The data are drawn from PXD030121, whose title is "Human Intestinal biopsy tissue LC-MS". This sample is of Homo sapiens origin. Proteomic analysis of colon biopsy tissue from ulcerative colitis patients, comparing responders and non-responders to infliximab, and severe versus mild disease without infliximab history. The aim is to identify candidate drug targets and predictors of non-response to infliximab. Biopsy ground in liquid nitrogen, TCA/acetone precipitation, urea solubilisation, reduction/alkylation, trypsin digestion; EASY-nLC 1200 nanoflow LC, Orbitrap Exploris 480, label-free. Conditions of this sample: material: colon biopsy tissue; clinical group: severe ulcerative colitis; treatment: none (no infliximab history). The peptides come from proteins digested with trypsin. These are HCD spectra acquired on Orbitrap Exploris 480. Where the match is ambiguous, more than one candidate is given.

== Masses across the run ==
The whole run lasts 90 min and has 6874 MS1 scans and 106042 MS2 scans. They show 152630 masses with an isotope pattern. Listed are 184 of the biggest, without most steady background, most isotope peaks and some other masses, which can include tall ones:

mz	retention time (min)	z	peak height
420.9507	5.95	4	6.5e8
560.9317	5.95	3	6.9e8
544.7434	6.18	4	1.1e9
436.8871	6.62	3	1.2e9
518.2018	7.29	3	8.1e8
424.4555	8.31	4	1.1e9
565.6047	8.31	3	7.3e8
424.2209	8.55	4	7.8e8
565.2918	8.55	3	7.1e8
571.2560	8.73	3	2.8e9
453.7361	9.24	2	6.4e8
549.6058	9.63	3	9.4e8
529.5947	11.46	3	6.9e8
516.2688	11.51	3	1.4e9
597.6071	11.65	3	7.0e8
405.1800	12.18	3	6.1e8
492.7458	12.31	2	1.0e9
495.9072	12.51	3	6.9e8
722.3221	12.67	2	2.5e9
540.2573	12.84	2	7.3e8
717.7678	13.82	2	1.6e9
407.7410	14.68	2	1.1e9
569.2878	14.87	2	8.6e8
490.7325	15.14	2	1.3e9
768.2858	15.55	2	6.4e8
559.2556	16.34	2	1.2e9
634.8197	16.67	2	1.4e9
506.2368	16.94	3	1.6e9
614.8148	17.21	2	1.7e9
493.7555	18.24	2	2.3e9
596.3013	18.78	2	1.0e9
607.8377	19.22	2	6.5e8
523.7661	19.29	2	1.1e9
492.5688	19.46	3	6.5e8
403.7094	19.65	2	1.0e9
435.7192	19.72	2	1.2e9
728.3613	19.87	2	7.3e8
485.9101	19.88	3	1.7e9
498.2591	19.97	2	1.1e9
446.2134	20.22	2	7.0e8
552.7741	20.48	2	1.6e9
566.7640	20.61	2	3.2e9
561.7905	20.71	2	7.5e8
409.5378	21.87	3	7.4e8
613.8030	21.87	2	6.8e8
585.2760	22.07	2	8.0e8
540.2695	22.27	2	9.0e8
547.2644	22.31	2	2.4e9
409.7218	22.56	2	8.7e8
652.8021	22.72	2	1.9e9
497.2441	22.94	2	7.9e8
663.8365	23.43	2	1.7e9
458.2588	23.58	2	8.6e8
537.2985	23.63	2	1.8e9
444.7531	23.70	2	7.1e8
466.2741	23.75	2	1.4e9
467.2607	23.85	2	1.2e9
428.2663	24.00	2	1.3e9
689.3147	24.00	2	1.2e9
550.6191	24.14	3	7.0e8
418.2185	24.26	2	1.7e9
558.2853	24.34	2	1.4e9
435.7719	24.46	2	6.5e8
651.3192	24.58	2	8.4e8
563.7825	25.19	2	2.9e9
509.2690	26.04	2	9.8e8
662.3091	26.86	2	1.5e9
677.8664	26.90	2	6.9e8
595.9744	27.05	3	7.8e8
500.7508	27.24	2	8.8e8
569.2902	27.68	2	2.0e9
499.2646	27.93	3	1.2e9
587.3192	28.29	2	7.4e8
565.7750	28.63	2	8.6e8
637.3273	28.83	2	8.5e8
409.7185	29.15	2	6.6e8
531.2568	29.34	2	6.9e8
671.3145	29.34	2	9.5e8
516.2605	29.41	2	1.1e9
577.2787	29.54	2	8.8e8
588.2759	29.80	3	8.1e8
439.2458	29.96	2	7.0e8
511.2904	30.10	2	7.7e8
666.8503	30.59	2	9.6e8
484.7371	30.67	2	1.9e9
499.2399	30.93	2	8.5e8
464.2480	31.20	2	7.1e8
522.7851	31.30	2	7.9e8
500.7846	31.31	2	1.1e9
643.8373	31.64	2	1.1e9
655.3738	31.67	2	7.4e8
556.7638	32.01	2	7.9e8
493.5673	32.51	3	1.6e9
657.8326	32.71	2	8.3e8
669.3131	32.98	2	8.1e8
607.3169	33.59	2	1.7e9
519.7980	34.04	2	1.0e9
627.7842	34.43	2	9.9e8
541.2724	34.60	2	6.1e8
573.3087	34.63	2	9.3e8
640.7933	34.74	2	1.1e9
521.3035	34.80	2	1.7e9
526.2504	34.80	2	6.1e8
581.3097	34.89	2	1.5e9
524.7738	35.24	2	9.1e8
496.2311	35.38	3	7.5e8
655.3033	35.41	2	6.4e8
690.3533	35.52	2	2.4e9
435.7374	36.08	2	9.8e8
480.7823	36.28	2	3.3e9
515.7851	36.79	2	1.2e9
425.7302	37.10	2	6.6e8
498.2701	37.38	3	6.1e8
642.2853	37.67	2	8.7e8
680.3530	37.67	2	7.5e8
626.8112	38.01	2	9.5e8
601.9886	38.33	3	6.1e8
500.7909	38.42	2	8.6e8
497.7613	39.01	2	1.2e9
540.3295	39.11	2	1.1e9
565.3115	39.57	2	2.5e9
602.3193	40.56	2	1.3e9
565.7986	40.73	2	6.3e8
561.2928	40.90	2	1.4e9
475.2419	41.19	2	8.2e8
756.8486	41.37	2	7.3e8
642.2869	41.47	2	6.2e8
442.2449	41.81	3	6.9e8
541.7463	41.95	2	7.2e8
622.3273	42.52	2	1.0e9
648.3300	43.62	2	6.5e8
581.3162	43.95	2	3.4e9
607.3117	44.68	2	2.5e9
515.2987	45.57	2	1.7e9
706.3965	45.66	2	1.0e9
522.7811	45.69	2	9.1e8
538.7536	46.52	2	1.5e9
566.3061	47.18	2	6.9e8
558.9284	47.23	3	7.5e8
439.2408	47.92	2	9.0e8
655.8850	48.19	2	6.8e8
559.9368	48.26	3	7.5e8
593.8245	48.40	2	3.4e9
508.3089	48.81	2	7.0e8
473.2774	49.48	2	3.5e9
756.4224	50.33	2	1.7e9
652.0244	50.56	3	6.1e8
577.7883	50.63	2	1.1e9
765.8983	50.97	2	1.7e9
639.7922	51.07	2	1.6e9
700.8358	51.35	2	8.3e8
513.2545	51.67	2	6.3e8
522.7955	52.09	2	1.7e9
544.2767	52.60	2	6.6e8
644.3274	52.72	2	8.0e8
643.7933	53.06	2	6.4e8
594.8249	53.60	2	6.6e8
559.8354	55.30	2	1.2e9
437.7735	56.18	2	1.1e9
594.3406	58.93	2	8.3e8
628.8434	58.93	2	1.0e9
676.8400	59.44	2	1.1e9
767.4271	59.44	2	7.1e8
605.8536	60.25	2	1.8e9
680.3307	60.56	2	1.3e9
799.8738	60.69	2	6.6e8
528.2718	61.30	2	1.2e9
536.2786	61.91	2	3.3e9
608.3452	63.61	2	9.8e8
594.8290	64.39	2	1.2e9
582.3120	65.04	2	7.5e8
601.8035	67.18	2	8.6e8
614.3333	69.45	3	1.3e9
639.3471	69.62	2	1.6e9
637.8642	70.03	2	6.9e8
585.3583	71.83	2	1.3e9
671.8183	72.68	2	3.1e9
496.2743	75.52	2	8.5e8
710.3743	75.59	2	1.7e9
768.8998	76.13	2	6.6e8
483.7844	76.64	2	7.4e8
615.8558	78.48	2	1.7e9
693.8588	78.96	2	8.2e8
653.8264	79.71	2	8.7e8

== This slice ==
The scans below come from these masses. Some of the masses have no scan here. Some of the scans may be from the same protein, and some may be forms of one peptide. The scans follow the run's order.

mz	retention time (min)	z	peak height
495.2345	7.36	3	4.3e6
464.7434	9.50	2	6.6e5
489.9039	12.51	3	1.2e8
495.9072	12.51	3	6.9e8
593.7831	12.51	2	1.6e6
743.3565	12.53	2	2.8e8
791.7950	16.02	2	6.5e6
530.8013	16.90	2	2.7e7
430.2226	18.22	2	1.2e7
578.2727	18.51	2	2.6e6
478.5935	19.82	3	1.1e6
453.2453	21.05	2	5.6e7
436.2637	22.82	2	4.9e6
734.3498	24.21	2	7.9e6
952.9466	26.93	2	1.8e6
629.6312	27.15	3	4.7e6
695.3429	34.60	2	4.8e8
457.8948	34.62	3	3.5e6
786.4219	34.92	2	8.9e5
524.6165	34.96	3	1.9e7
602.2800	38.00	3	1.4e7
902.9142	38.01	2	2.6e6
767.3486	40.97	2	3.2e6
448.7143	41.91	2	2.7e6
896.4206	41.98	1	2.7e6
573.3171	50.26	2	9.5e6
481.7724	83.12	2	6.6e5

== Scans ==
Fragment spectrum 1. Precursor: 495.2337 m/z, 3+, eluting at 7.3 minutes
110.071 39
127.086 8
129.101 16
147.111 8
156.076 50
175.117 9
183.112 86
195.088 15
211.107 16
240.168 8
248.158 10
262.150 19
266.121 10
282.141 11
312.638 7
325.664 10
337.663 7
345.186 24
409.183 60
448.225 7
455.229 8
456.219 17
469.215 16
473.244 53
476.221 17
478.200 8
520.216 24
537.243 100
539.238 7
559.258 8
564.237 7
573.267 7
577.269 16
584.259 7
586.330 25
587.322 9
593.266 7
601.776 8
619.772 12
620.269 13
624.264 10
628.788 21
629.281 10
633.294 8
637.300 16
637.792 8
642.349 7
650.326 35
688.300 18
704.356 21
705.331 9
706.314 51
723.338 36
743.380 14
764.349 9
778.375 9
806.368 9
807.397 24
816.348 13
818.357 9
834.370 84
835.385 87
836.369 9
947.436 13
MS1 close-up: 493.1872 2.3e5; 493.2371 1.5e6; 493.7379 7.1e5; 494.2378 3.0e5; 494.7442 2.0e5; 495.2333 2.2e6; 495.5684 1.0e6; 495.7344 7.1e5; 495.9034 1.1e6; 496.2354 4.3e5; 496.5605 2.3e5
Top candidate: (-18.01)-EVAGHTEQLQM(+15.99)SR
Match probability: 70%
Not ruled out: none
From: Keratin, type I cytoskeletal 19 (KRT19, P08727) (or a close relative), if the peptide is right
Peak assignments:
110.071  H immonium
175.117  y1
183.112  a2
195.088  internal GH
211.107  b2
262.150  y2
266.121  internal AGH
282.141  b3
325.664  y5(2+)
345.186  y3-64
409.183  y3
448.225  a5
473.244  y4-64
476.221  b5
520.216  y4-17
537.243  y4
559.258  b6-18
573.267  y9(2+)
577.269  b6
586.330  y5-64
593.266  y10-17(2+)
601.776  y10(2+)
628.788  y11-17(2+)
633.294  y5-17
637.300  y11(2+)
650.326  y5
688.300  b7-18
706.314  b7
778.375  y6
806.368  a8
816.348  b8-18
834.370  b8
947.436  b9

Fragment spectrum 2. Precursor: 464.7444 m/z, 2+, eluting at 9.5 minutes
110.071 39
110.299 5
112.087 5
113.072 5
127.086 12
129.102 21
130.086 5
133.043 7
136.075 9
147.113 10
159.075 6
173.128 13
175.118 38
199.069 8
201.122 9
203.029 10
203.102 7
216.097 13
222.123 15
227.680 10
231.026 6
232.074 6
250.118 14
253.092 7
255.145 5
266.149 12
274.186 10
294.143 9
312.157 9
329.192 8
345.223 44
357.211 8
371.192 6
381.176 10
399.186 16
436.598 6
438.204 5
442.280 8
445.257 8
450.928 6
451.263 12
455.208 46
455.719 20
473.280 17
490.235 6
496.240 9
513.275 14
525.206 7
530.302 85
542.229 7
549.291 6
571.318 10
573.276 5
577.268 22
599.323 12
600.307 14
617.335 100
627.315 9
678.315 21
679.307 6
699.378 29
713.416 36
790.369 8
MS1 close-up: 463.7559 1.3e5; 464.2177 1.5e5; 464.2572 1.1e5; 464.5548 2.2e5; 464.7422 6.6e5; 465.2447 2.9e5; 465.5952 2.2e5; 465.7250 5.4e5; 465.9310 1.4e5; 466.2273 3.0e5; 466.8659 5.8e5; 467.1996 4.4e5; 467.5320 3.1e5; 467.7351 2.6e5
Top candidate: (-18.01)-ESLSGQAVR
Match probability: 75%
Not ruled out: none
From: Cytochrome b-c1 complex subunit Rieske, mitochondrial (UQCRFS1, P47985) (or a close relative), if the peptide is right
Peak assignments:
112.087  R-17 immonium
173.128  internal SL-28
175.118  y1
199.069  b2
201.122  internal SL
274.186  y2
294.143  b3-18
312.157  b3
345.223  y3
371.192  a4
381.176  b4-18
399.186  b4
473.280  y4
513.275  y5-17
530.302  y5
599.323  y6-18
600.307  y6-17
617.335  y6

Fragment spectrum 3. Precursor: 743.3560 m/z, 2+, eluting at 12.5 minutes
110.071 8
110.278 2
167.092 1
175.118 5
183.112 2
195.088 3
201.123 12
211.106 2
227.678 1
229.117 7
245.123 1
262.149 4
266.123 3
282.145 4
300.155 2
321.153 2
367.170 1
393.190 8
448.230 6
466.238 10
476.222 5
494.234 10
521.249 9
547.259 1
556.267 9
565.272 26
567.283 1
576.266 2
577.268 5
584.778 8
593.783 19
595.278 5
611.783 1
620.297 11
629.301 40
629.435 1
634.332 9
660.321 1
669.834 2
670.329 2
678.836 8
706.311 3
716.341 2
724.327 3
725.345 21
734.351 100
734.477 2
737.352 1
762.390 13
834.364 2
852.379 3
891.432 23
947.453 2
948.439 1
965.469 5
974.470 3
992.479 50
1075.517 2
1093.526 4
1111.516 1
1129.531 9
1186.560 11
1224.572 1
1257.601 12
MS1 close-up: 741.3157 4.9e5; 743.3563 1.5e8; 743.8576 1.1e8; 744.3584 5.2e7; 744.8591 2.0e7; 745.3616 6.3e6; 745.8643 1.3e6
Top candidate: EVAGHTEQLQMSR
Match probability: 99%
Not ruled out: none
From: Keratin, type I cytoskeletal 19 (KRT19, P08727) (or a close relative)
Peak assignments:
110.071  H immonium
167.092  internal GH-28
175.118  y1
195.088  internal GH
201.123  a2
211.106  b2-18
229.117  b2
245.123  y2-17
262.149  y2
266.123  internal AGH
282.145  b3-18
300.155  b3
367.170  internal AGHT
393.190  y3
466.238  a5
476.222  b5-18
494.234  b5
521.249  y4
547.259  b10(2+)
556.267  y9-18(2+)
565.272  y9(2+)
567.283  a6
577.268  b6-18
584.778  y10-18(2+)
593.783  y10(2+)
595.278  b6
620.297  y11-18(2+)
629.301  y11(2+)
634.332  y5
669.834  y12-18(2+)
670.329  y12-17(2+)
678.836  y12(2+)
706.311  b7-18
724.327  b7
734.351  parent-18(2+)
762.390  y6
834.364  b8-18
852.379  b8
891.432  y7
947.453  b9-18
948.439  b9-17
965.469  b9
974.470  y8-18
992.479  y8
1075.517  b10-18
1093.526  b10
1111.516  y9-18
1129.531  y9
1186.560  y10
1224.572  b11
1257.601  y11

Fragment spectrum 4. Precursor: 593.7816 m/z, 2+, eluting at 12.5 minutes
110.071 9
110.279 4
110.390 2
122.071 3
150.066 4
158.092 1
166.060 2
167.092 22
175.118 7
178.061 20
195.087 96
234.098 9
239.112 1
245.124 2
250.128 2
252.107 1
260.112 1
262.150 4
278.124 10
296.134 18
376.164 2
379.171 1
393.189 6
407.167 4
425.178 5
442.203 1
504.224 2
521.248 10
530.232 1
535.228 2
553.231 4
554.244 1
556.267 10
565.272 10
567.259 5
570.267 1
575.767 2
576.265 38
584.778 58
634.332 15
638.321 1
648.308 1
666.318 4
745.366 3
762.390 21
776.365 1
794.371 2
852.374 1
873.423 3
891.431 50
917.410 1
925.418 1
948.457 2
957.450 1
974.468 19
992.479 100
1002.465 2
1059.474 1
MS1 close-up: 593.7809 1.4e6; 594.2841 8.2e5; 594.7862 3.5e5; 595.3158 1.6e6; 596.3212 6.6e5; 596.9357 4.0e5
Against scan 3, this peptide measures about 299.15 Da lighter. The two peak together, so the shorter may have broken off the longer in the ion source. Shared peaks include that scan's y2, y3, y4, y5, y6, y7, y8 and y9(2+). Shifted by that mass: that scan's b5 to 195.087 (b2 here), b6 to 296.134 (b3 here), b7 to 425.178 (b4 here), b8 to 553.231 (b5 here), b9 to 666.318 (b6 here).
Top candidate: GHTEQLQMSR
Match probability: 99%
Not ruled out: none
From: Keratin, type I cytoskeletal 19 (KRT19, P08727) (or a close relative)
Peak assignments:
110.071  H immonium
158.092  y1-17
167.092  a2
175.118  y1
195.087  b2
239.112  internal HT
245.124  y2-17
262.150  y2
278.124  b3-18
296.134  b3
376.164  y3-17
393.189  y3
407.167  b4-18
425.178  b4
504.224  y4-17
521.248  y4
535.228  b5-18
553.231  b5
556.267  y9-18(2+)
565.272  y9(2+)
584.778  parent-18(2+)
634.332  y5
638.321  a6
648.308  b6-18
666.318  b6
745.366  y6-17
762.390  y6
776.365  b7-18
794.371  b7
873.423  y7-18
891.431  y7
925.418  b8
974.468  y8-18
992.479  y8

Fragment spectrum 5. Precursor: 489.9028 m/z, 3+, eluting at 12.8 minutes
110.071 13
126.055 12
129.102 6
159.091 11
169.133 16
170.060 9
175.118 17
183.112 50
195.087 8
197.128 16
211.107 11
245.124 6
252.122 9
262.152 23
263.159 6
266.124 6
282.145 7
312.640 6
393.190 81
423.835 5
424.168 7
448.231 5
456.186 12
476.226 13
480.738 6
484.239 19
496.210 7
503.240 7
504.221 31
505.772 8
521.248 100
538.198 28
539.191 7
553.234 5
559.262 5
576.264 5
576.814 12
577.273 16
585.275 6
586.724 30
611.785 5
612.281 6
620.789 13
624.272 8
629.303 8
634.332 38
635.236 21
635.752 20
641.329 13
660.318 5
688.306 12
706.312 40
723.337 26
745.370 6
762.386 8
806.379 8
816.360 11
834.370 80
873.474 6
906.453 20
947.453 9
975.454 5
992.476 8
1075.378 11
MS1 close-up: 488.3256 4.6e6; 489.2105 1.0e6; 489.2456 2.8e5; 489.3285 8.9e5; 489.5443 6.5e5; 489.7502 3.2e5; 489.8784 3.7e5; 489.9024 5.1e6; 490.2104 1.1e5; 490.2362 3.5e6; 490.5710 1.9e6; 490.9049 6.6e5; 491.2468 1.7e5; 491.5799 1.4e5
Relative to scan 3, this peptide measures about 18.01 Da lighter. The peaks in common include scan 3's y1, y2, y3, y4, y5, y6, y8 and y11(2+). Moved by the same mass: that scan's b2 to 211.107, b3 to 282.145, b5 to 476.226, b6 to 577.273, b7 to 706.312.
Top candidate: (-18.01)-EVAGHTEQLQMSR
Match probability: 75%
Not ruled out: none
From: Keratin, type I cytoskeletal 19 (KRT19, P08727) (or a close relative), if the peptide is right
Peak assignments:
110.071  H immonium
175.118  y1
183.112  a2
195.087  internal GH
211.107  b2
245.124  y2-17
252.122  y4-18(2+)
262.152  y2
266.124  internal AGH
282.145  b3
393.190  y3
448.231  a5
476.226  b5
496.210  internal HTEQ
503.240  y4-18
504.221  y4-17
521.248  y4
559.262  b6-18
577.273  b6
585.275  y10-17(2+)
620.789  y11-17(2+)
629.303  y11(2+)
634.332  y5
688.306  b7-18
706.312  b7
745.370  y6-17
762.386  y6
806.379  a8
816.360  b8-18
834.370  b8
947.453  b9
975.454  y8-17
992.476  y8

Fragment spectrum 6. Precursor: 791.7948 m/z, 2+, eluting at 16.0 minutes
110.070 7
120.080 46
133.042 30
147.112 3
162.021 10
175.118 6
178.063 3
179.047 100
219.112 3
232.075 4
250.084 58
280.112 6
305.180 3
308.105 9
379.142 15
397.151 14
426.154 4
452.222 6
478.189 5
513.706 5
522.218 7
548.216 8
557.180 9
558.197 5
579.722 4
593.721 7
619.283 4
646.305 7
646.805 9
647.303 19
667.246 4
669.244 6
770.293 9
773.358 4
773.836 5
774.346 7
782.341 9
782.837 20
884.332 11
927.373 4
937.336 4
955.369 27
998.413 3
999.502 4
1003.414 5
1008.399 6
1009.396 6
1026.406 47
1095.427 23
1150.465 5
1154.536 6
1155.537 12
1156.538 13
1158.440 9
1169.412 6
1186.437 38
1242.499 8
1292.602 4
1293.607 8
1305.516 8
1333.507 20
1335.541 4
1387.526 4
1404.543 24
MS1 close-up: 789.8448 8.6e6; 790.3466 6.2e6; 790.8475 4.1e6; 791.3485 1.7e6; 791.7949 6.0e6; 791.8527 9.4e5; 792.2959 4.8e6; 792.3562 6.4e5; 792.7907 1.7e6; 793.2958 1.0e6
Top candidate: ASEEDHTNAAC(+57.02)FAC(+57.02)
Match probability: 99%
Not ruled out: none
From: Caspase-7 (CASP7, P55210)
Peak assignments:
110.070  H immonium
120.080  F immonium
133.042  C(cam) immonium
179.047  y1
219.112  internal FA
232.075  y2-18
250.084  y2
280.112  internal C(+57.02)F-28
308.105  internal C(+57.02)F
379.142  y3-18
397.151  y3
478.189  b9(2+)
513.706  b10(2+)
557.180  y4
593.721  b11(2+)
669.244  b6
770.293  b7
884.332  b8
927.373  a9
955.369  b9
998.413  a10
1008.399  b10-18
1009.396  b10-18 M+1
1026.406  b10
1158.440  a11
1169.412  b11-17
1186.437  b11
1305.516  a12
1333.507  b12
1387.526  b13-17
1404.543  b13

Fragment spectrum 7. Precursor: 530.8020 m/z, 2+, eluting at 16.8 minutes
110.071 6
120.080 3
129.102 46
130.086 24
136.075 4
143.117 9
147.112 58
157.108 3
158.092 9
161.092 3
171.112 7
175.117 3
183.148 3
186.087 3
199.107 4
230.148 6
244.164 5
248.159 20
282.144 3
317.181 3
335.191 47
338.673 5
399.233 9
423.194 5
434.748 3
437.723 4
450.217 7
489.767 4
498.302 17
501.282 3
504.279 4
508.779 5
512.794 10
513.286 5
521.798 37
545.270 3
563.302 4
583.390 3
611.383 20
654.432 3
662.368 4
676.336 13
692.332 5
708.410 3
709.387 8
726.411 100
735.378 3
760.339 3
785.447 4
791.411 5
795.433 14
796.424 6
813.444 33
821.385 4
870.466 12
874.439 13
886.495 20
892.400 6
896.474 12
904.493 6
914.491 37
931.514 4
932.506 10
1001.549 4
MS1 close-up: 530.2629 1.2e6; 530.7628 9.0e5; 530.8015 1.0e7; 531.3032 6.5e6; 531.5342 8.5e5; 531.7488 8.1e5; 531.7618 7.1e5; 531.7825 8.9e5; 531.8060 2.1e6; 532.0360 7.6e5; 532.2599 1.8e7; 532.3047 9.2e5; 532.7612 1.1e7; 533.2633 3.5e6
Top candidate: RLEVLDSTK
Match probability: 99%
Not ruled out: none
From: Cytochrome b-c1 complex subunit Rieske, mitochondrial (UQCRFS1, P47985) (or a close relative)
Peak assignments:
129.102  y1-18
130.086  y1-17
147.112  y1
230.148  y2-18
248.159  y2
317.181  y3-18
335.191  y3
399.233  b3
450.217  y4
498.302  b4
521.798  parent-18(2+)
563.302  y5
583.390  a5
611.383  b5
662.368  y6
709.387  b6-17
726.411  b6
785.447  a7
791.411  y7
795.433  b7-18
796.424  b7-17
813.444  b7
886.495  a8
896.474  b8-18
904.493  y8
914.491  b8

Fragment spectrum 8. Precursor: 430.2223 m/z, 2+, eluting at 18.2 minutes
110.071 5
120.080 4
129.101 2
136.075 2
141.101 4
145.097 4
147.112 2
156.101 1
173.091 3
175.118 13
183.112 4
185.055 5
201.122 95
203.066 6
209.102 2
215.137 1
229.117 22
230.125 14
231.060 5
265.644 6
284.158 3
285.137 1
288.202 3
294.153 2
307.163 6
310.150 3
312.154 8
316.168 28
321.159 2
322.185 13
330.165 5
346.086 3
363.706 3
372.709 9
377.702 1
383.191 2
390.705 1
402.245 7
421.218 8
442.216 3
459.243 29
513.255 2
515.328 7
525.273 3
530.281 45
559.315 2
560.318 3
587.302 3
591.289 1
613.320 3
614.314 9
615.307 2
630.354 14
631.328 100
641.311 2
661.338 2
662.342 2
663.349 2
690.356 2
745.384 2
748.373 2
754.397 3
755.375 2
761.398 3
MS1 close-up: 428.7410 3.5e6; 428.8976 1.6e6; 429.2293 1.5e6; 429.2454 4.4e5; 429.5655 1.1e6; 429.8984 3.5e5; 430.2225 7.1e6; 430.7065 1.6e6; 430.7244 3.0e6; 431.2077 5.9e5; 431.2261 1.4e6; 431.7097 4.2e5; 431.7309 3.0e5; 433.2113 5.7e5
Top candidate: DLTAHFR
Match probability: 99%
Not ruled out: none
From: Caspase-7 (CASP7, P55210)
Peak assignments:
110.071  H immonium
120.080  F immonium
145.097  internal TA-28
173.091  internal TA
175.118  y1
201.122  a2
209.102  internal AH
215.137  internal LT
229.117  b2
265.644  y4(2+)
307.163  y5-18(2+)
310.150  internal TAH
312.154  b3-18
316.168  y5(2+)
322.185  y2
330.165  b3
363.706  y6-18(2+)
372.709  y6(2+)
383.191  b4-18
421.218  parent-18(2+)
442.216  y3-17
459.243  y3
513.255  y4-17
530.281  y4
613.320  y5-18
631.328  y5

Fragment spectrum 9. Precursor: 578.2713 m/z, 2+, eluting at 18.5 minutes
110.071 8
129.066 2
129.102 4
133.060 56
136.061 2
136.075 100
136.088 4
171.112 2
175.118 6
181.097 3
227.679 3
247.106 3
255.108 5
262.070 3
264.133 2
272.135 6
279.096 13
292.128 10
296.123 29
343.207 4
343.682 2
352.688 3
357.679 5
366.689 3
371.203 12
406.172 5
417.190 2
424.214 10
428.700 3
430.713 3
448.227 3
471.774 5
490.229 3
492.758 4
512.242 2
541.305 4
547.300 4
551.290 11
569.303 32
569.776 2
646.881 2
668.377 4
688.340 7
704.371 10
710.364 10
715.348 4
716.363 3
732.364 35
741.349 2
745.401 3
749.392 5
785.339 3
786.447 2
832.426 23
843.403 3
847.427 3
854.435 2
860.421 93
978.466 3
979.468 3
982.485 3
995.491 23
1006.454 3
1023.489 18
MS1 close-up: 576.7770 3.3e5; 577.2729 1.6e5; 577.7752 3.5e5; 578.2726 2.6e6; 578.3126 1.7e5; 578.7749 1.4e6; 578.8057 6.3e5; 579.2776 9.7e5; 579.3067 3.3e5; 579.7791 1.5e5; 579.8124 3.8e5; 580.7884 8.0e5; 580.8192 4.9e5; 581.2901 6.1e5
Top candidate: DRVPTYQYN
Match probability: 99%
Not ruled out: none
From: Caspase-7 (CASP7, P55210)
Peak assignments:
133.060  y1
136.075  Y immonium
255.108  b2-17
264.133  internal YQ-28
272.135  b2
279.096  y2-17
292.128  internal YQ
296.123  y2
343.207  a3
357.679  b6-18(2+)
366.689  b6(2+)
371.203  b3
406.172  y3-18
430.713  b7(2+)
490.229  internal PTYQ
512.242  b8(2+)
541.305  a5
551.290  b5-18
569.303  b5
704.371  a6
732.364  b6
785.339  y6
832.426  a7
843.403  b7-17
860.421  b7
995.491  a8
1006.454  b8-17
1023.489  b8

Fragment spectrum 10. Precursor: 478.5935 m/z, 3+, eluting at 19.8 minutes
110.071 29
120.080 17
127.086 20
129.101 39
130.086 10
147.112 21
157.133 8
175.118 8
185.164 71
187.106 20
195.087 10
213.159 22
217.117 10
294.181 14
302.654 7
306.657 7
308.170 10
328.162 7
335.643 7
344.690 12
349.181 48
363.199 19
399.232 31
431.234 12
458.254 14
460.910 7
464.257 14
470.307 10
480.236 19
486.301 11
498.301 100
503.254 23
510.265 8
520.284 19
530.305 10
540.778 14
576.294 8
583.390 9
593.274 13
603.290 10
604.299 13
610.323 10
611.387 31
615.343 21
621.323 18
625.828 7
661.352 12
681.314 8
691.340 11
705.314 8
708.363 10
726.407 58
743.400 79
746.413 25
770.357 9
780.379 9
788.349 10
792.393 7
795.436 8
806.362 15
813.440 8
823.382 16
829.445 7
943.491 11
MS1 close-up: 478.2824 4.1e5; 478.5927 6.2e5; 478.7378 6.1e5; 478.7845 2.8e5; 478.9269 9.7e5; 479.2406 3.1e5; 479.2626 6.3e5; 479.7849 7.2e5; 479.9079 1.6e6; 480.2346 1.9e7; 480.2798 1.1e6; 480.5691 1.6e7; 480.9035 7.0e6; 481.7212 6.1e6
Against scan 7, this peptide measures about 373.17 Da heavier. The peaks in common include that scan's b3, b4, b5, b6 and b7. Shifted by that mass: scan 7's y1 to 520.284 (y4 here), y2 to 621.323 (y5 here), y3 to 708.363 (y6 here), y4 to 823.382 (y7 here).
Top candidate: RLEVLDSTK(+43.01)SSR
Match probability: 90%
Not ruled out: none
From: Cytochrome b-c1 complex subunit Rieske, mitochondrial (UQCRFS1, P47985) (or a close relative)
Peak assignments:
127.086  b2-17(2+)
175.118  y1
302.654  y5-17(2+)
349.181  y3
399.232  b3
470.307  a4
498.301  b4
503.254  y4-17
520.284  y4
583.390  a5
604.299  y5-17
611.387  b5
621.323  y5
691.340  y6-17
708.363  y6
726.407  b6
795.436  b7-18
806.362  y7-17
813.440  b7
823.382  y7

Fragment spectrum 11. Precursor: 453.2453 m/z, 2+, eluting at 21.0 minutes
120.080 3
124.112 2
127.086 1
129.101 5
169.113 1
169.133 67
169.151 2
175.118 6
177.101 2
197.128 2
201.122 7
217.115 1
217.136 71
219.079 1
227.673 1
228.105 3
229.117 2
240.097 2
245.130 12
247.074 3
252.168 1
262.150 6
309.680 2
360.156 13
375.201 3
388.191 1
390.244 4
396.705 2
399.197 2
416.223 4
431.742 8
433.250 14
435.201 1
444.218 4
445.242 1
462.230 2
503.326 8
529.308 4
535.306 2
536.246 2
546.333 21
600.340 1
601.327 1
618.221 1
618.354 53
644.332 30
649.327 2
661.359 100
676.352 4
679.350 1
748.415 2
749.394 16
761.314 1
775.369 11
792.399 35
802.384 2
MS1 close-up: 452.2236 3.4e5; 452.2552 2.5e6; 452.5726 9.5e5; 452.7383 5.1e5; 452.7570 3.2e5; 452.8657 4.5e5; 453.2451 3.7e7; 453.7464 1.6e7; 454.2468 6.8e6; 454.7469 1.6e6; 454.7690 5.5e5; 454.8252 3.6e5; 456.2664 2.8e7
Top candidate: LMDIK(+43.01)SR
Match probability: 90%
Not ruled out: none
From: Keratin, type I cytoskeletal 19 (KRT19, P08727) (or a close relative)
Peak assignments:
175.118  y1
201.122  internal DI-28
217.136  a2
219.079  internal MD-28
229.117  internal DI
245.130  b2
247.074  internal MD
262.150  y2
360.156  b3
388.191  y6-17(2+)
396.705  y6(2+)
416.223  y3-17
433.250  y3
529.308  y4-17
546.333  y4
661.359  y5
775.369  y6-17
792.399  y6

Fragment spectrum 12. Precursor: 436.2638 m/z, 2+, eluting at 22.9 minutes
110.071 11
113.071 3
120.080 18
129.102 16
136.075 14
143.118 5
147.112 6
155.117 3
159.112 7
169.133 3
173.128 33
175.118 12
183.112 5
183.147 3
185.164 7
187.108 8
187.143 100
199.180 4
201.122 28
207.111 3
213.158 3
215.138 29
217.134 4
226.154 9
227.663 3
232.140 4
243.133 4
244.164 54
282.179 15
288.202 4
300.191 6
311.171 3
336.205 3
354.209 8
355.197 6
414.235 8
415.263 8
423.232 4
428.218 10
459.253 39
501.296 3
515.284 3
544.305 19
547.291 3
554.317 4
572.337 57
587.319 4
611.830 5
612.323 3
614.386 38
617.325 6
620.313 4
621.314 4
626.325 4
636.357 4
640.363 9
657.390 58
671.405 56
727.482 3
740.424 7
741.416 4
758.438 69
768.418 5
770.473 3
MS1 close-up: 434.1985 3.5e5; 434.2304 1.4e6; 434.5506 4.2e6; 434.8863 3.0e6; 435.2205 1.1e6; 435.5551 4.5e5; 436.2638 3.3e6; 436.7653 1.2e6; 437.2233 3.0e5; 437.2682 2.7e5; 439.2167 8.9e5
Top candidate: TLLEK(+43.01)PK
Match probability: 90%
Not ruled out: none
From: Caspase-7 (CASP7, P55210)
Peak assignments:
129.102  y1-18
147.112  y1
187.143  a2
215.138  b2
226.154  y2-18
244.164  y2
354.209  b6-18(2+)
414.235  internal LEK(+43.01)
415.263  y3
544.305  y4
640.363  y5-17
657.390  y5
770.473  y6

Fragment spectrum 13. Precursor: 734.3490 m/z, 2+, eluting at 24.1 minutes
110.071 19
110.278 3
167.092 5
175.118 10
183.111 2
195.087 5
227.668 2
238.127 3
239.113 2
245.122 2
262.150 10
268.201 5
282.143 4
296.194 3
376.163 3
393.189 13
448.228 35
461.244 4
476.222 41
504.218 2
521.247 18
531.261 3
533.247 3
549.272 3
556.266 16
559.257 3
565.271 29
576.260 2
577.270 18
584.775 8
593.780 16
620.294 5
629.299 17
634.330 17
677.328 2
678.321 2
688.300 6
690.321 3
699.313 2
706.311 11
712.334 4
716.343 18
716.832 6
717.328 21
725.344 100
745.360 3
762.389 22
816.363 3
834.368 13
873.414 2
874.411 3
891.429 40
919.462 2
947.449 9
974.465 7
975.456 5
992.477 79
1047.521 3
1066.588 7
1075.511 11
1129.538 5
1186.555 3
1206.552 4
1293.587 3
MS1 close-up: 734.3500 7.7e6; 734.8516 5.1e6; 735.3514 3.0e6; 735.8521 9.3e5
Against scan 3, this peptide measures about 18.01 Da lighter. The peaks in common include scan 3's y6, y7, y8, y9, y9(2+), y10, y10(2+) and y11(2+). Shifted by that mass: that scan's b3 to 282.143, b5 to 476.222, b6 to 577.270, b7 to 706.311, b8 to 834.368.
Top candidate: (-18.01)-EVAGHTEQLQMSR
Match probability: 75%
Not ruled out: none
From: Keratin, type I cytoskeletal 19 (KRT19, P08727) (or a close relative), if the peptide is right
Peak assignments:
110.071  H immonium
167.092  internal GH-28
175.118  y1
183.111  a2
195.087  internal GH
239.113  internal HT
245.122  y2-17
262.150  y2
282.143  b3
376.163  y3-17
393.189  y3
448.228  a5
476.222  b5
504.218  y4-17
521.247  y4
549.272  a6
556.266  y9-18(2+)
559.257  b6-18
565.271  y9(2+)
577.270  b6
584.775  y10-18(2+)
593.780  y10(2+)
620.294  y11-18(2+)
629.299  y11(2+)
634.330  y5
678.321  a7
688.300  b7-18
706.311  b7
725.344  parent-18(2+)
745.360  y6-17
762.389  y6
816.363  b8-18
834.368  b8
873.414  y7-18
874.411  y7-17
891.429  y7
919.462  a9
947.449  b9
974.465  y8-18
975.456  y8-17
992.477  y8
1047.521  a10
1075.511  b10
1129.538  y9
1186.555  y10
1206.552  b11
1293.587  b12

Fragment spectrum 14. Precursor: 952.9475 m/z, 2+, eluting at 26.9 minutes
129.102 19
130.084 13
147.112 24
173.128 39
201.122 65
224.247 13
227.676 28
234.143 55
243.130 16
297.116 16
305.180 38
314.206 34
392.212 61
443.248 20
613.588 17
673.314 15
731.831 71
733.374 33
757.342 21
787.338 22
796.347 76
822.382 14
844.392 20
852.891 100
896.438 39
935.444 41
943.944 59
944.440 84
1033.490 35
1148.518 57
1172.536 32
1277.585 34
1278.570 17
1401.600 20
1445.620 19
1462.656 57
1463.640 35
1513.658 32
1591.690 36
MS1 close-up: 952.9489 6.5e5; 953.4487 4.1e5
Top candidate: SLLEGQEDHYNNLSASK
Match probability: 99%
Not ruled out: none
From: Keratin, type I cytoskeletal 19 (KRT19, P08727) (or a close relative)
Peak assignments:
129.102  y1-18
130.084  y1-17
147.112  y1
173.128  a2
201.122  b2
234.143  y2
305.180  y3
314.206  b3
392.212  y4
443.248  b4
731.831  y13(2+)
733.374  y7
757.342  b13(2+)
787.338  y14-18(2+)
796.347  y14(2+)
852.891  y15(2+)
896.438  y8
943.944  parent-18(2+)
944.440  parent-17(2+)
1033.490  y9
1148.518  y10
1445.620  y13-17
1462.656  y13
1591.690  y14

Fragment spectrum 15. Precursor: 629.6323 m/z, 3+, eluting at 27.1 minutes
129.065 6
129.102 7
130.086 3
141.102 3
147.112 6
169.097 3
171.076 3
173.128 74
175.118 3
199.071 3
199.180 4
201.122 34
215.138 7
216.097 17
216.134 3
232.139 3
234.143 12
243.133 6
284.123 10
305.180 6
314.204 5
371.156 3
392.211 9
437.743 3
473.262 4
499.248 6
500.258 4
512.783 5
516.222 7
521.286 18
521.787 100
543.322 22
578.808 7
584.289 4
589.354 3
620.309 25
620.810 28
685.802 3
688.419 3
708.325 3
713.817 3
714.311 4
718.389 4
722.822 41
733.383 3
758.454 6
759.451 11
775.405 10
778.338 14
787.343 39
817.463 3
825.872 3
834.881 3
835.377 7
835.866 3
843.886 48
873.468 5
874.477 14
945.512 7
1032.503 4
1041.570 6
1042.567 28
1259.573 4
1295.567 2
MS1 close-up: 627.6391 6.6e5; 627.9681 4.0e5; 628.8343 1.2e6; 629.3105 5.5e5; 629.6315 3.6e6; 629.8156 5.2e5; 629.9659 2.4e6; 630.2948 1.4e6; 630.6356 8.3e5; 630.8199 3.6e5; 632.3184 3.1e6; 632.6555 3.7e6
Against scan 14, the neutral mass is about 18.01 Da lighter. Shared peaks include that scan's b2, b3, y1, y2, y3, y4 and y7. Moved by the same mass, divided by the ion's charge: scan 14's y13(2+) to 722.822, y14(2+) to 787.343, y15(2+) to 843.886.
Top candidate: SLLEGQED(-18.01)HYNNLSASK
Match probability: 55%
Not ruled out: SLLEGQE(-18.01)DHYNNLSASK (confidence 30%)
Positional isomers that this scan does not fully resolve.
From: Keratin, type I cytoskeletal 19 (KRT19, P08727) (or a close relative)
Peak assignments (best match):
129.102  y1-18
130.086  y1-17
147.112  y1
173.128  a2
201.122  b2
215.138  internal LE-28
216.134  y2-18
234.143  y2
243.133  internal LE
305.180  y3
314.204  b3
392.211  y4
685.802  y12-17(2+)
713.817  y13-18(2+)
714.311  y13-17(2+)
722.822  y13(2+)
733.383  y7
778.338  y14-18(2+)
787.343  y14(2+)
834.881  y15-18(2+)
835.377  y15-17(2+)
843.886  y15(2+)

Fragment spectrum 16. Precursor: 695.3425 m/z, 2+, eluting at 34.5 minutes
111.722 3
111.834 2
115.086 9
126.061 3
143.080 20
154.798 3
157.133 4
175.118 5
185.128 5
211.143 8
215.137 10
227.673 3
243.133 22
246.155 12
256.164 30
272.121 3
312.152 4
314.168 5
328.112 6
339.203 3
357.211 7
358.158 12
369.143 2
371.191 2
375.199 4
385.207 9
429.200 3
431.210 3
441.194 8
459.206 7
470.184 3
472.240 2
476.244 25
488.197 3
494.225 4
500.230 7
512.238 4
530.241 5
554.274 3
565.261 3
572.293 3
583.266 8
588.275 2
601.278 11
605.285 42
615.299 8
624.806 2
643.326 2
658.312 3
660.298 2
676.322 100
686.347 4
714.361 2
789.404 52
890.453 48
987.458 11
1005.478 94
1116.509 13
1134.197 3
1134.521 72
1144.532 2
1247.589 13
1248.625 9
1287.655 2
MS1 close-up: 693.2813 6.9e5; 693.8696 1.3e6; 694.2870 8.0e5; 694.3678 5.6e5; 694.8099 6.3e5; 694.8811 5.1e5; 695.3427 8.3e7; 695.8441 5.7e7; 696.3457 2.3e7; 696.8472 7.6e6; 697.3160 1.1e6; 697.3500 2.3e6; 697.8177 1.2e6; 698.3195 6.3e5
Top candidate: AALEDTLAETEAR
Match probability: 99%
Not ruled out: none
From: Keratin, type I cytoskeletal 19 (KRT19, P08727) (or a close relative)
Peak assignments:
115.086  a2
143.080  b2
157.133  internal AL-28
175.118  y1
185.128  internal AL
215.137  internal TL
243.133  internal LE
246.155  y2
256.164  b3
314.168  internal ALE
357.211  a4
358.158  internal LED
375.199  y3
385.207  b4
459.206  internal LEDT
472.240  a5
476.244  y4
500.230  b5
583.266  b6-18
601.278  b6
605.285  y5
615.299  y11-18(2+)
658.312  y6-18
676.322  y6
714.361  b7
789.404  y7
890.453  y8
987.458  y9-18
1005.478  y9
1116.509  y10-18
1134.521  y10
1144.532  b11

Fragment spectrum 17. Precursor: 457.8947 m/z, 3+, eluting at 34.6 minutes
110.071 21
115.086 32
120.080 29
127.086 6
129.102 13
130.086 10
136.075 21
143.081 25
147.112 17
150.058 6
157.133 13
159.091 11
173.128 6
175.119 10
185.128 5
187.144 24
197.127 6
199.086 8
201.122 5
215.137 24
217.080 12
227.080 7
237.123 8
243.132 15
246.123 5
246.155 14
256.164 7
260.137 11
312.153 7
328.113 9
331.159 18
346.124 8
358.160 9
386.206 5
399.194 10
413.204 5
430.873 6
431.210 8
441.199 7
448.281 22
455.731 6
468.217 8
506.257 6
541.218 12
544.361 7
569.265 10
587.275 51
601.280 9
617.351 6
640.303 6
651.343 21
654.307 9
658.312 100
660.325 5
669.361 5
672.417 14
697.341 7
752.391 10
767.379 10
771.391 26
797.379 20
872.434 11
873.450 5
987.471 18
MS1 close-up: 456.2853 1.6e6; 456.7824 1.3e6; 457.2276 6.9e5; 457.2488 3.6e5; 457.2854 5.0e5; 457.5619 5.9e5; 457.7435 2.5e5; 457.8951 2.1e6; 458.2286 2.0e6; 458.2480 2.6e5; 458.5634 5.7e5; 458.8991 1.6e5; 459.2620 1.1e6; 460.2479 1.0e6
Top candidate: AALEDTLAET(-18.01)EAR
Match probability: 50%
Not ruled out: AALEDTLAETE(-18.01)AR (confidence 25%); AALEDTLAE(-18.01)TEAR (confidence 15%)
Positional isomers that this scan does not fully resolve.
From: Keratin, type I cytoskeletal 19 (KRT19, P08727) (or a close relative)
Peak assignments (best match):
115.086  a2
143.081  b2
175.119  y1
246.155  y2
256.164  b3
328.113  internal EDT-18
346.124  internal EDT
358.160  internal LED
386.206  y7(2+)
569.265  y5-18
587.275  y5
601.280  b6
640.303  y6-18
658.312  y6
767.379  b8-18
771.391  y7
872.434  y8
987.471  y9

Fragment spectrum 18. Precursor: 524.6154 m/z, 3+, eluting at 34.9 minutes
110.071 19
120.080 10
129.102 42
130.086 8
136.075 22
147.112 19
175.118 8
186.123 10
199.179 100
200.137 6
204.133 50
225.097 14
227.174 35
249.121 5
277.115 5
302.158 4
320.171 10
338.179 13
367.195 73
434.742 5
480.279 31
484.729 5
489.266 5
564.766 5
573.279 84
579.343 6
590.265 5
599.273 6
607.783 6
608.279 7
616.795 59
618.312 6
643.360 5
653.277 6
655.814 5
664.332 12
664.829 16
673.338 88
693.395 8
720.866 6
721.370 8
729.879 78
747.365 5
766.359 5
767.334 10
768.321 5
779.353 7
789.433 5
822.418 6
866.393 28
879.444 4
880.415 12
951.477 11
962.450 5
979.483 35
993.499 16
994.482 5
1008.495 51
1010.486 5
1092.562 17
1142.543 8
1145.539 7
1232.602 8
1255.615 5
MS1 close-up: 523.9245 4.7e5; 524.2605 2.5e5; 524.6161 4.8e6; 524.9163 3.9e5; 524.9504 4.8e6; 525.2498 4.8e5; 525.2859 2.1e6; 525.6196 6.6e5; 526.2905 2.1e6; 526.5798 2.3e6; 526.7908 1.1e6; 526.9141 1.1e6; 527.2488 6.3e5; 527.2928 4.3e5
Top candidate: ILLSHGEENVIYGK
Match probability: 99%
Not ruled out: none
From: Caspase-7 (CASP7, P55210)
Peak assignments:
110.071  H immonium
129.102  y1-18
130.086  y1-17
136.075  Y immonium
147.112  y1
186.123  y2-18
199.179  a2
204.133  y2
225.097  internal SH
227.174  b2
320.171  internal LSH-18
338.179  internal LSH
367.195  y3
480.279  y4
564.766  y10-17(2+)
573.279  y10(2+)
579.343  y5
608.279  y11-17(2+)
616.795  y11(2+)
664.332  y12-18(2+)
664.829  y12-17(2+)
673.338  y12(2+)
693.395  y6
721.370  y13-17(2+)
729.879  y13(2+)
879.444  b8
951.477  y8
993.499  b9
1008.495  y9
1092.562  b10

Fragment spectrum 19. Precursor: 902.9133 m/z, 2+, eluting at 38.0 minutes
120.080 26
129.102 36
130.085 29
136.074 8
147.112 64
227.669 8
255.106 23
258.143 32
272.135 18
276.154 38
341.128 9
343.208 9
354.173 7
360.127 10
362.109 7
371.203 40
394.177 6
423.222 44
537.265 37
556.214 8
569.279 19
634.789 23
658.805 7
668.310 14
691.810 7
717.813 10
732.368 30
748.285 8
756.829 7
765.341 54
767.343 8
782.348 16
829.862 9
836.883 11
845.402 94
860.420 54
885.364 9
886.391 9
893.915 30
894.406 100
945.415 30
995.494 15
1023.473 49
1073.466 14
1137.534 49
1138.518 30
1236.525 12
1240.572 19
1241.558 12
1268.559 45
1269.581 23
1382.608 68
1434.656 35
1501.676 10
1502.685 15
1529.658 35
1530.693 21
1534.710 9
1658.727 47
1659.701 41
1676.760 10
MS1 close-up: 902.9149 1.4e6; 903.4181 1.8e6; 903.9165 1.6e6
Relative to scan 9, this peptide measures about 649.28 Da heavier. Recurring here: scan 9's b2, b3, b6, b7 and b8. Shifted by that mass: scan 9's y1 to 782.348 (y6 here), y2 to 945.415 (y7 here).
Top candidate: DRVPTYQYNMNFEK
Match probability: 99%
Not ruled out: none
From: Caspase-7 (CASP7, P55210)
Peak assignments:
120.080  F immonium
129.102  y1-18
130.085  y1-17
136.074  Y immonium
147.112  y1
255.106  b2-17
258.143  y2-18
272.135  b2
276.154  y2
343.208  a3
354.173  b3-17
371.203  b3
423.222  y3
537.265  y4
634.789  b10(2+)
668.310  y5
691.810  b11(2+)
717.813  y11(2+)
732.368  b6
756.829  b12-17(2+)
765.341  b12(2+)
767.343  y12(2+)
782.348  y6
829.862  b13(2+)
836.883  y13-17(2+)
845.402  y13(2+)
860.420  b7
893.915  parent-18(2+)
894.406  parent-17(2+)
945.415  y7
995.494  a8
1023.473  b8
1073.466  y8
1137.534  b9
1236.525  y9
1240.572  a10
1268.559  b10
1382.608  b11
1501.676  a12
1502.685  a12 M+1
1529.658  b12
1658.727  b13

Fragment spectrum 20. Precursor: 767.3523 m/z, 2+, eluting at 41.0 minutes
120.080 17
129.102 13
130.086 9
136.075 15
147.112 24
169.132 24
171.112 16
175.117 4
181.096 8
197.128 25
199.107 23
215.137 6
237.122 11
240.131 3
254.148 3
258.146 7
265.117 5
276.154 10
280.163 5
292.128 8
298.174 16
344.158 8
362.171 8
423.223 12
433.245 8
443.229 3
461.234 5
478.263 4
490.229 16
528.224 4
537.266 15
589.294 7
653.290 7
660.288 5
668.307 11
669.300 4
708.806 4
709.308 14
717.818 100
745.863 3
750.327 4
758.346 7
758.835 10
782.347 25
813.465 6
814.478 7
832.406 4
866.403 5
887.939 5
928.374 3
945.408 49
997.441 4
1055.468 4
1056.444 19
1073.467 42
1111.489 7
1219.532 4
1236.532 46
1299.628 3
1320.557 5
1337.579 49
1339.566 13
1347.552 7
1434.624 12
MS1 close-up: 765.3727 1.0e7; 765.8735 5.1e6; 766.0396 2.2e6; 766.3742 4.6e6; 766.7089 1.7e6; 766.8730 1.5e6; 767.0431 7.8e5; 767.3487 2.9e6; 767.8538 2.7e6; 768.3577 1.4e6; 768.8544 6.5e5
Compared with scan 19, the neutral mass is about 271.12 Da lighter. The peaks in common include scan 19's y3, y4, y5, y6, y7, y8, y9 and y11(2+). Moved by the same mass: that scan's b6 to 461.234 (b4 here), b7 to 589.294 (b5 here), b9 to 866.403 (b7 here), b10 to 997.441 (b8 here), b11 to 1111.489 (b9 here).
Top candidate: VPTYQYNMNFEK
Match probability: 99%
Not ruled out: none
From: Caspase-7 (CASP7, P55210)
Peak assignments:
120.080  F immonium
129.102  y1-18
130.086  y1-17
136.075  Y immonium
147.112  y1
169.132  a2
171.112  internal PT-28
181.096  internal PT-18
197.128  b2
199.107  internal PT
237.122  internal TY-28
258.146  y2-18
265.117  internal TY
276.154  y2
280.163  b3-18
292.128  internal YQ
298.174  b3
344.158  internal PTY-18
362.171  internal PTY
423.223  y3
433.245  a4
443.229  b4-18
461.234  b4
490.229  internal PTYQ
537.266  y4
589.294  b5
653.290  internal PTYQY
660.288  y10-18(2+)
668.307  y5
669.300  y10(2+)
708.806  y11-18(2+)
709.308  y11-17(2+)
717.818  y11(2+)
758.346  parent-18(2+)
758.835  parent-17(2+)
782.347  y6
866.403  b7
928.374  y7-17
945.408  y7
997.441  b8
1055.468  y8-18
1056.444  y8-17
1073.467  y8
1111.489  b9
1236.532  y9
1320.557  y10-17
1337.579  y10
1434.624  y11

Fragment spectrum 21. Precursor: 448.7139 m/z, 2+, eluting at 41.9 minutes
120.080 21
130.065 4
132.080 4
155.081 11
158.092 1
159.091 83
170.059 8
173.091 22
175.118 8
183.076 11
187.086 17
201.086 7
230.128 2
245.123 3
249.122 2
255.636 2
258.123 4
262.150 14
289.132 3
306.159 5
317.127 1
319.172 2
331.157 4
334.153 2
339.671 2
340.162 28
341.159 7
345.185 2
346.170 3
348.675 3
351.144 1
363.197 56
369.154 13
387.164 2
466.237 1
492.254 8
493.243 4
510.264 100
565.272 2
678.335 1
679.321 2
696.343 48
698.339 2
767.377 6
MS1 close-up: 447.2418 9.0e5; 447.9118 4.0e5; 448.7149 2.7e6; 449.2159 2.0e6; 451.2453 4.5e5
Top candidate: EAWFTSR
Match probability: 99%
Not ruled out: none
From: Keratin, type I cytoskeletal 19 (KRT19, P08727) (or a close relative)
Peak assignments:
120.080  F immonium
158.092  y1-17
159.091  W immonium
173.091  a2
175.118  y1
183.076  b2-18
201.086  b2
230.128  internal AW-28
245.123  y2-17
249.122  internal FT
255.636  y4(2+)
258.123  internal AW
262.150  y2
306.159  internal WF-28
334.153  internal WF
339.671  y5-18(2+)
340.162  y5-17(2+)
345.185  y3-18
346.170  y3-17
348.675  y5(2+)
363.197  y3
369.154  b3-18
387.164  b3
492.254  y4-18
493.243  y4-17
510.264  y4
678.335  y5-18
679.321  y5-17
696.343  y5
767.377  y6

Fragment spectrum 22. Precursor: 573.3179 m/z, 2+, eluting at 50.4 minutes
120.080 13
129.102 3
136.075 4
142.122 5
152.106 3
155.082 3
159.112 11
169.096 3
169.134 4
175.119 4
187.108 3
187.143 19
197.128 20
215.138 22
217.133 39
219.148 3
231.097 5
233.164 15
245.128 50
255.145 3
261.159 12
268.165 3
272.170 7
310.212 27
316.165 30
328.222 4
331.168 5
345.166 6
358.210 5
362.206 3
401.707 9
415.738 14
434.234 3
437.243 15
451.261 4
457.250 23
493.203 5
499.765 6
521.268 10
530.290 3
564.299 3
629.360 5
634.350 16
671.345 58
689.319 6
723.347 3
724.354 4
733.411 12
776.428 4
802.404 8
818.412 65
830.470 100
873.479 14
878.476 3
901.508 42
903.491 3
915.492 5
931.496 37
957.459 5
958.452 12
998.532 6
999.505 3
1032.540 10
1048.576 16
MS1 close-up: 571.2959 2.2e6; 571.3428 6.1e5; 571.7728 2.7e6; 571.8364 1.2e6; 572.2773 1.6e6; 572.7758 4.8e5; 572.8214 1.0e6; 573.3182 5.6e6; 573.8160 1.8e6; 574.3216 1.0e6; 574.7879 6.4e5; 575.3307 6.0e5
Top candidate: PFAPVLSATSR
Match probability: 99%
Not ruled out: none
From: Cytochrome b-c1 complex subunit Rieske, mitochondrial (UQCRFS1, P47985) (or a close relative)
Peak assignments:
120.080  F immonium
169.096  internal AP
169.134  internal PV-28
175.119  y1
197.128  internal PV
217.133  a2
245.128  b2
268.165  internal APV
310.212  internal PVL
316.165  b3
358.210  y7-18(2+)
415.738  y8(2+)
434.234  y4
451.261  y9(2+)
521.268  y5
634.350  y6
733.411  y7
830.470  y8
901.508  y9
1048.576  y10

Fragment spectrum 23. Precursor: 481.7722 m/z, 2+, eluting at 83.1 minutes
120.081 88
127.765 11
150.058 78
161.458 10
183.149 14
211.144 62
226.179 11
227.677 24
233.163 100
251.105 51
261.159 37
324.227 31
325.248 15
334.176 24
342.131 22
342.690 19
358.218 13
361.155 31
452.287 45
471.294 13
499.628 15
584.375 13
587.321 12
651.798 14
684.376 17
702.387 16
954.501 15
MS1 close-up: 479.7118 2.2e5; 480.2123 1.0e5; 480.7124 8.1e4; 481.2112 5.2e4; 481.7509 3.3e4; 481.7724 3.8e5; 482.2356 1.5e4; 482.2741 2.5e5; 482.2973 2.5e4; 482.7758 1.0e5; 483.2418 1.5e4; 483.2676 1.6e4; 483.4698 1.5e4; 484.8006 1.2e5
Top candidate: LFPLIQTM
Match probability: 99%
Not ruled out: none
From: Polyadenylate-binding protein 4 (PABPC4, Q13310)
Peak assignments:
120.081  F immonium
150.058  y1
183.149  internal PL-28
211.144  internal PL
233.163  a2
251.105  y2
261.159  b2
324.227  internal PLI
361.155  y3-18
452.287  internal PLIQ
471.294  b4
584.375  b5
587.321  y5-18
684.376  y6-18
702.387  y6

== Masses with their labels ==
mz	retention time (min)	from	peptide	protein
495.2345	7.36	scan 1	(-18.01)-EVAGHTEQLQM(+15.99)SR (uncertain)	KRT19 (or a close relative), if the peptide is right
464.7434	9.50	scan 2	(-18.01)-ESLSGQAVR (uncertain)	UQCRFS1 (or a close relative), if the peptide is right
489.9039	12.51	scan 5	(-18.01)-EVAGHTEQLQMSR (uncertain)	KRT19 (or a close relative), if the peptide is right
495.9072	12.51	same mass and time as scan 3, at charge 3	EVAGHTEQLQMSR	KRT19 (or a close relative)
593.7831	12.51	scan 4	GHTEQLQMSR	KRT19 (or a close relative)
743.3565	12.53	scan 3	EVAGHTEQLQMSR	KRT19 (or a close relative)
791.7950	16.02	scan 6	ASEEDHTNAAC(+57.02)FAC(+57.02)	CASP7
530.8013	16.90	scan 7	RLEVLDSTK	UQCRFS1 (or a close relative)
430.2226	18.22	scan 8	DLTAHFR	CASP7
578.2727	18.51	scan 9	DRVPTYQYN	CASP7
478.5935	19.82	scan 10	RLEVLDSTK(+43.01)SSR	UQCRFS1 (or a close relative)
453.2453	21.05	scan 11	LMDIK(+43.01)SR	KRT19 (or a close relative)
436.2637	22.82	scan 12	TLLEK(+43.01)PK	CASP7
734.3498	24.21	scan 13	(-18.01)-EVAGHTEQLQMSR (uncertain)	KRT19 (or a close relative), if the peptide is right
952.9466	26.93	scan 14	SLLEGQEDHYNNLSASK	KRT19 (or a close relative)
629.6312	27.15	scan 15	SLLEGQED(-18.01)HYNNLSASK (site uncertain)	KRT19 (or a close relative)
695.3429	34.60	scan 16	AALEDTLAETEAR	KRT19 (or a close relative)
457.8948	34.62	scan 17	AALEDTLAET(-18.01)EAR (site uncertain)	KRT19 (or a close relative)
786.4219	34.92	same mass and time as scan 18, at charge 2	ILLSHGEENVIYGK	CASP7
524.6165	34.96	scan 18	ILLSHGEENVIYGK	CASP7
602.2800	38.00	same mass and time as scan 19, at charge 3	DRVPTYQYNMNFEK	CASP7
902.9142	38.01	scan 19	DRVPTYQYNMNFEK	CASP7
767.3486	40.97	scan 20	VPTYQYNMNFEK	CASP7
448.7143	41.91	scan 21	EAWFTSR	KRT19 (or a close relative)
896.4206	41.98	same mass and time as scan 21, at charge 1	EAWFTSR	KRT19 (or a close relative)
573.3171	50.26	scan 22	PFAPVLSATSR	UQCRFS1 (or a close relative)
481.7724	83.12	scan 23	LFPLIQTM	PABPC4

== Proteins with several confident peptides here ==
- Scans 3, 4, 11, 14, 15, 16, 17 and 21: 6 peptides of Keratin, type I cytoskeletal 19 (KRT19, P08727). These scans cover residues 268-274, 281-293, 318-330, 366-372 and 382-398 of its 400 residues. Scans 1, 5 and 13 may belong here too.
- Scans 6, 8, 9, 12, 18, 19 and 20: 7 peptides of Caspase-7 (CASP7, P55210). These scans cover residues 53-66, 126-153, 161-167 and 173-179 of its 303 residues.
- Scans 7, 10 and 22: 3 peptides of Cytochrome b-c1 complex subunit Rieske, mitochondrial (UQCRFS1, P47985). These scans cover residues 10-20 and 93-104 of its 274 residues. Each could also come from a close relative. Scan 2 may belong here too.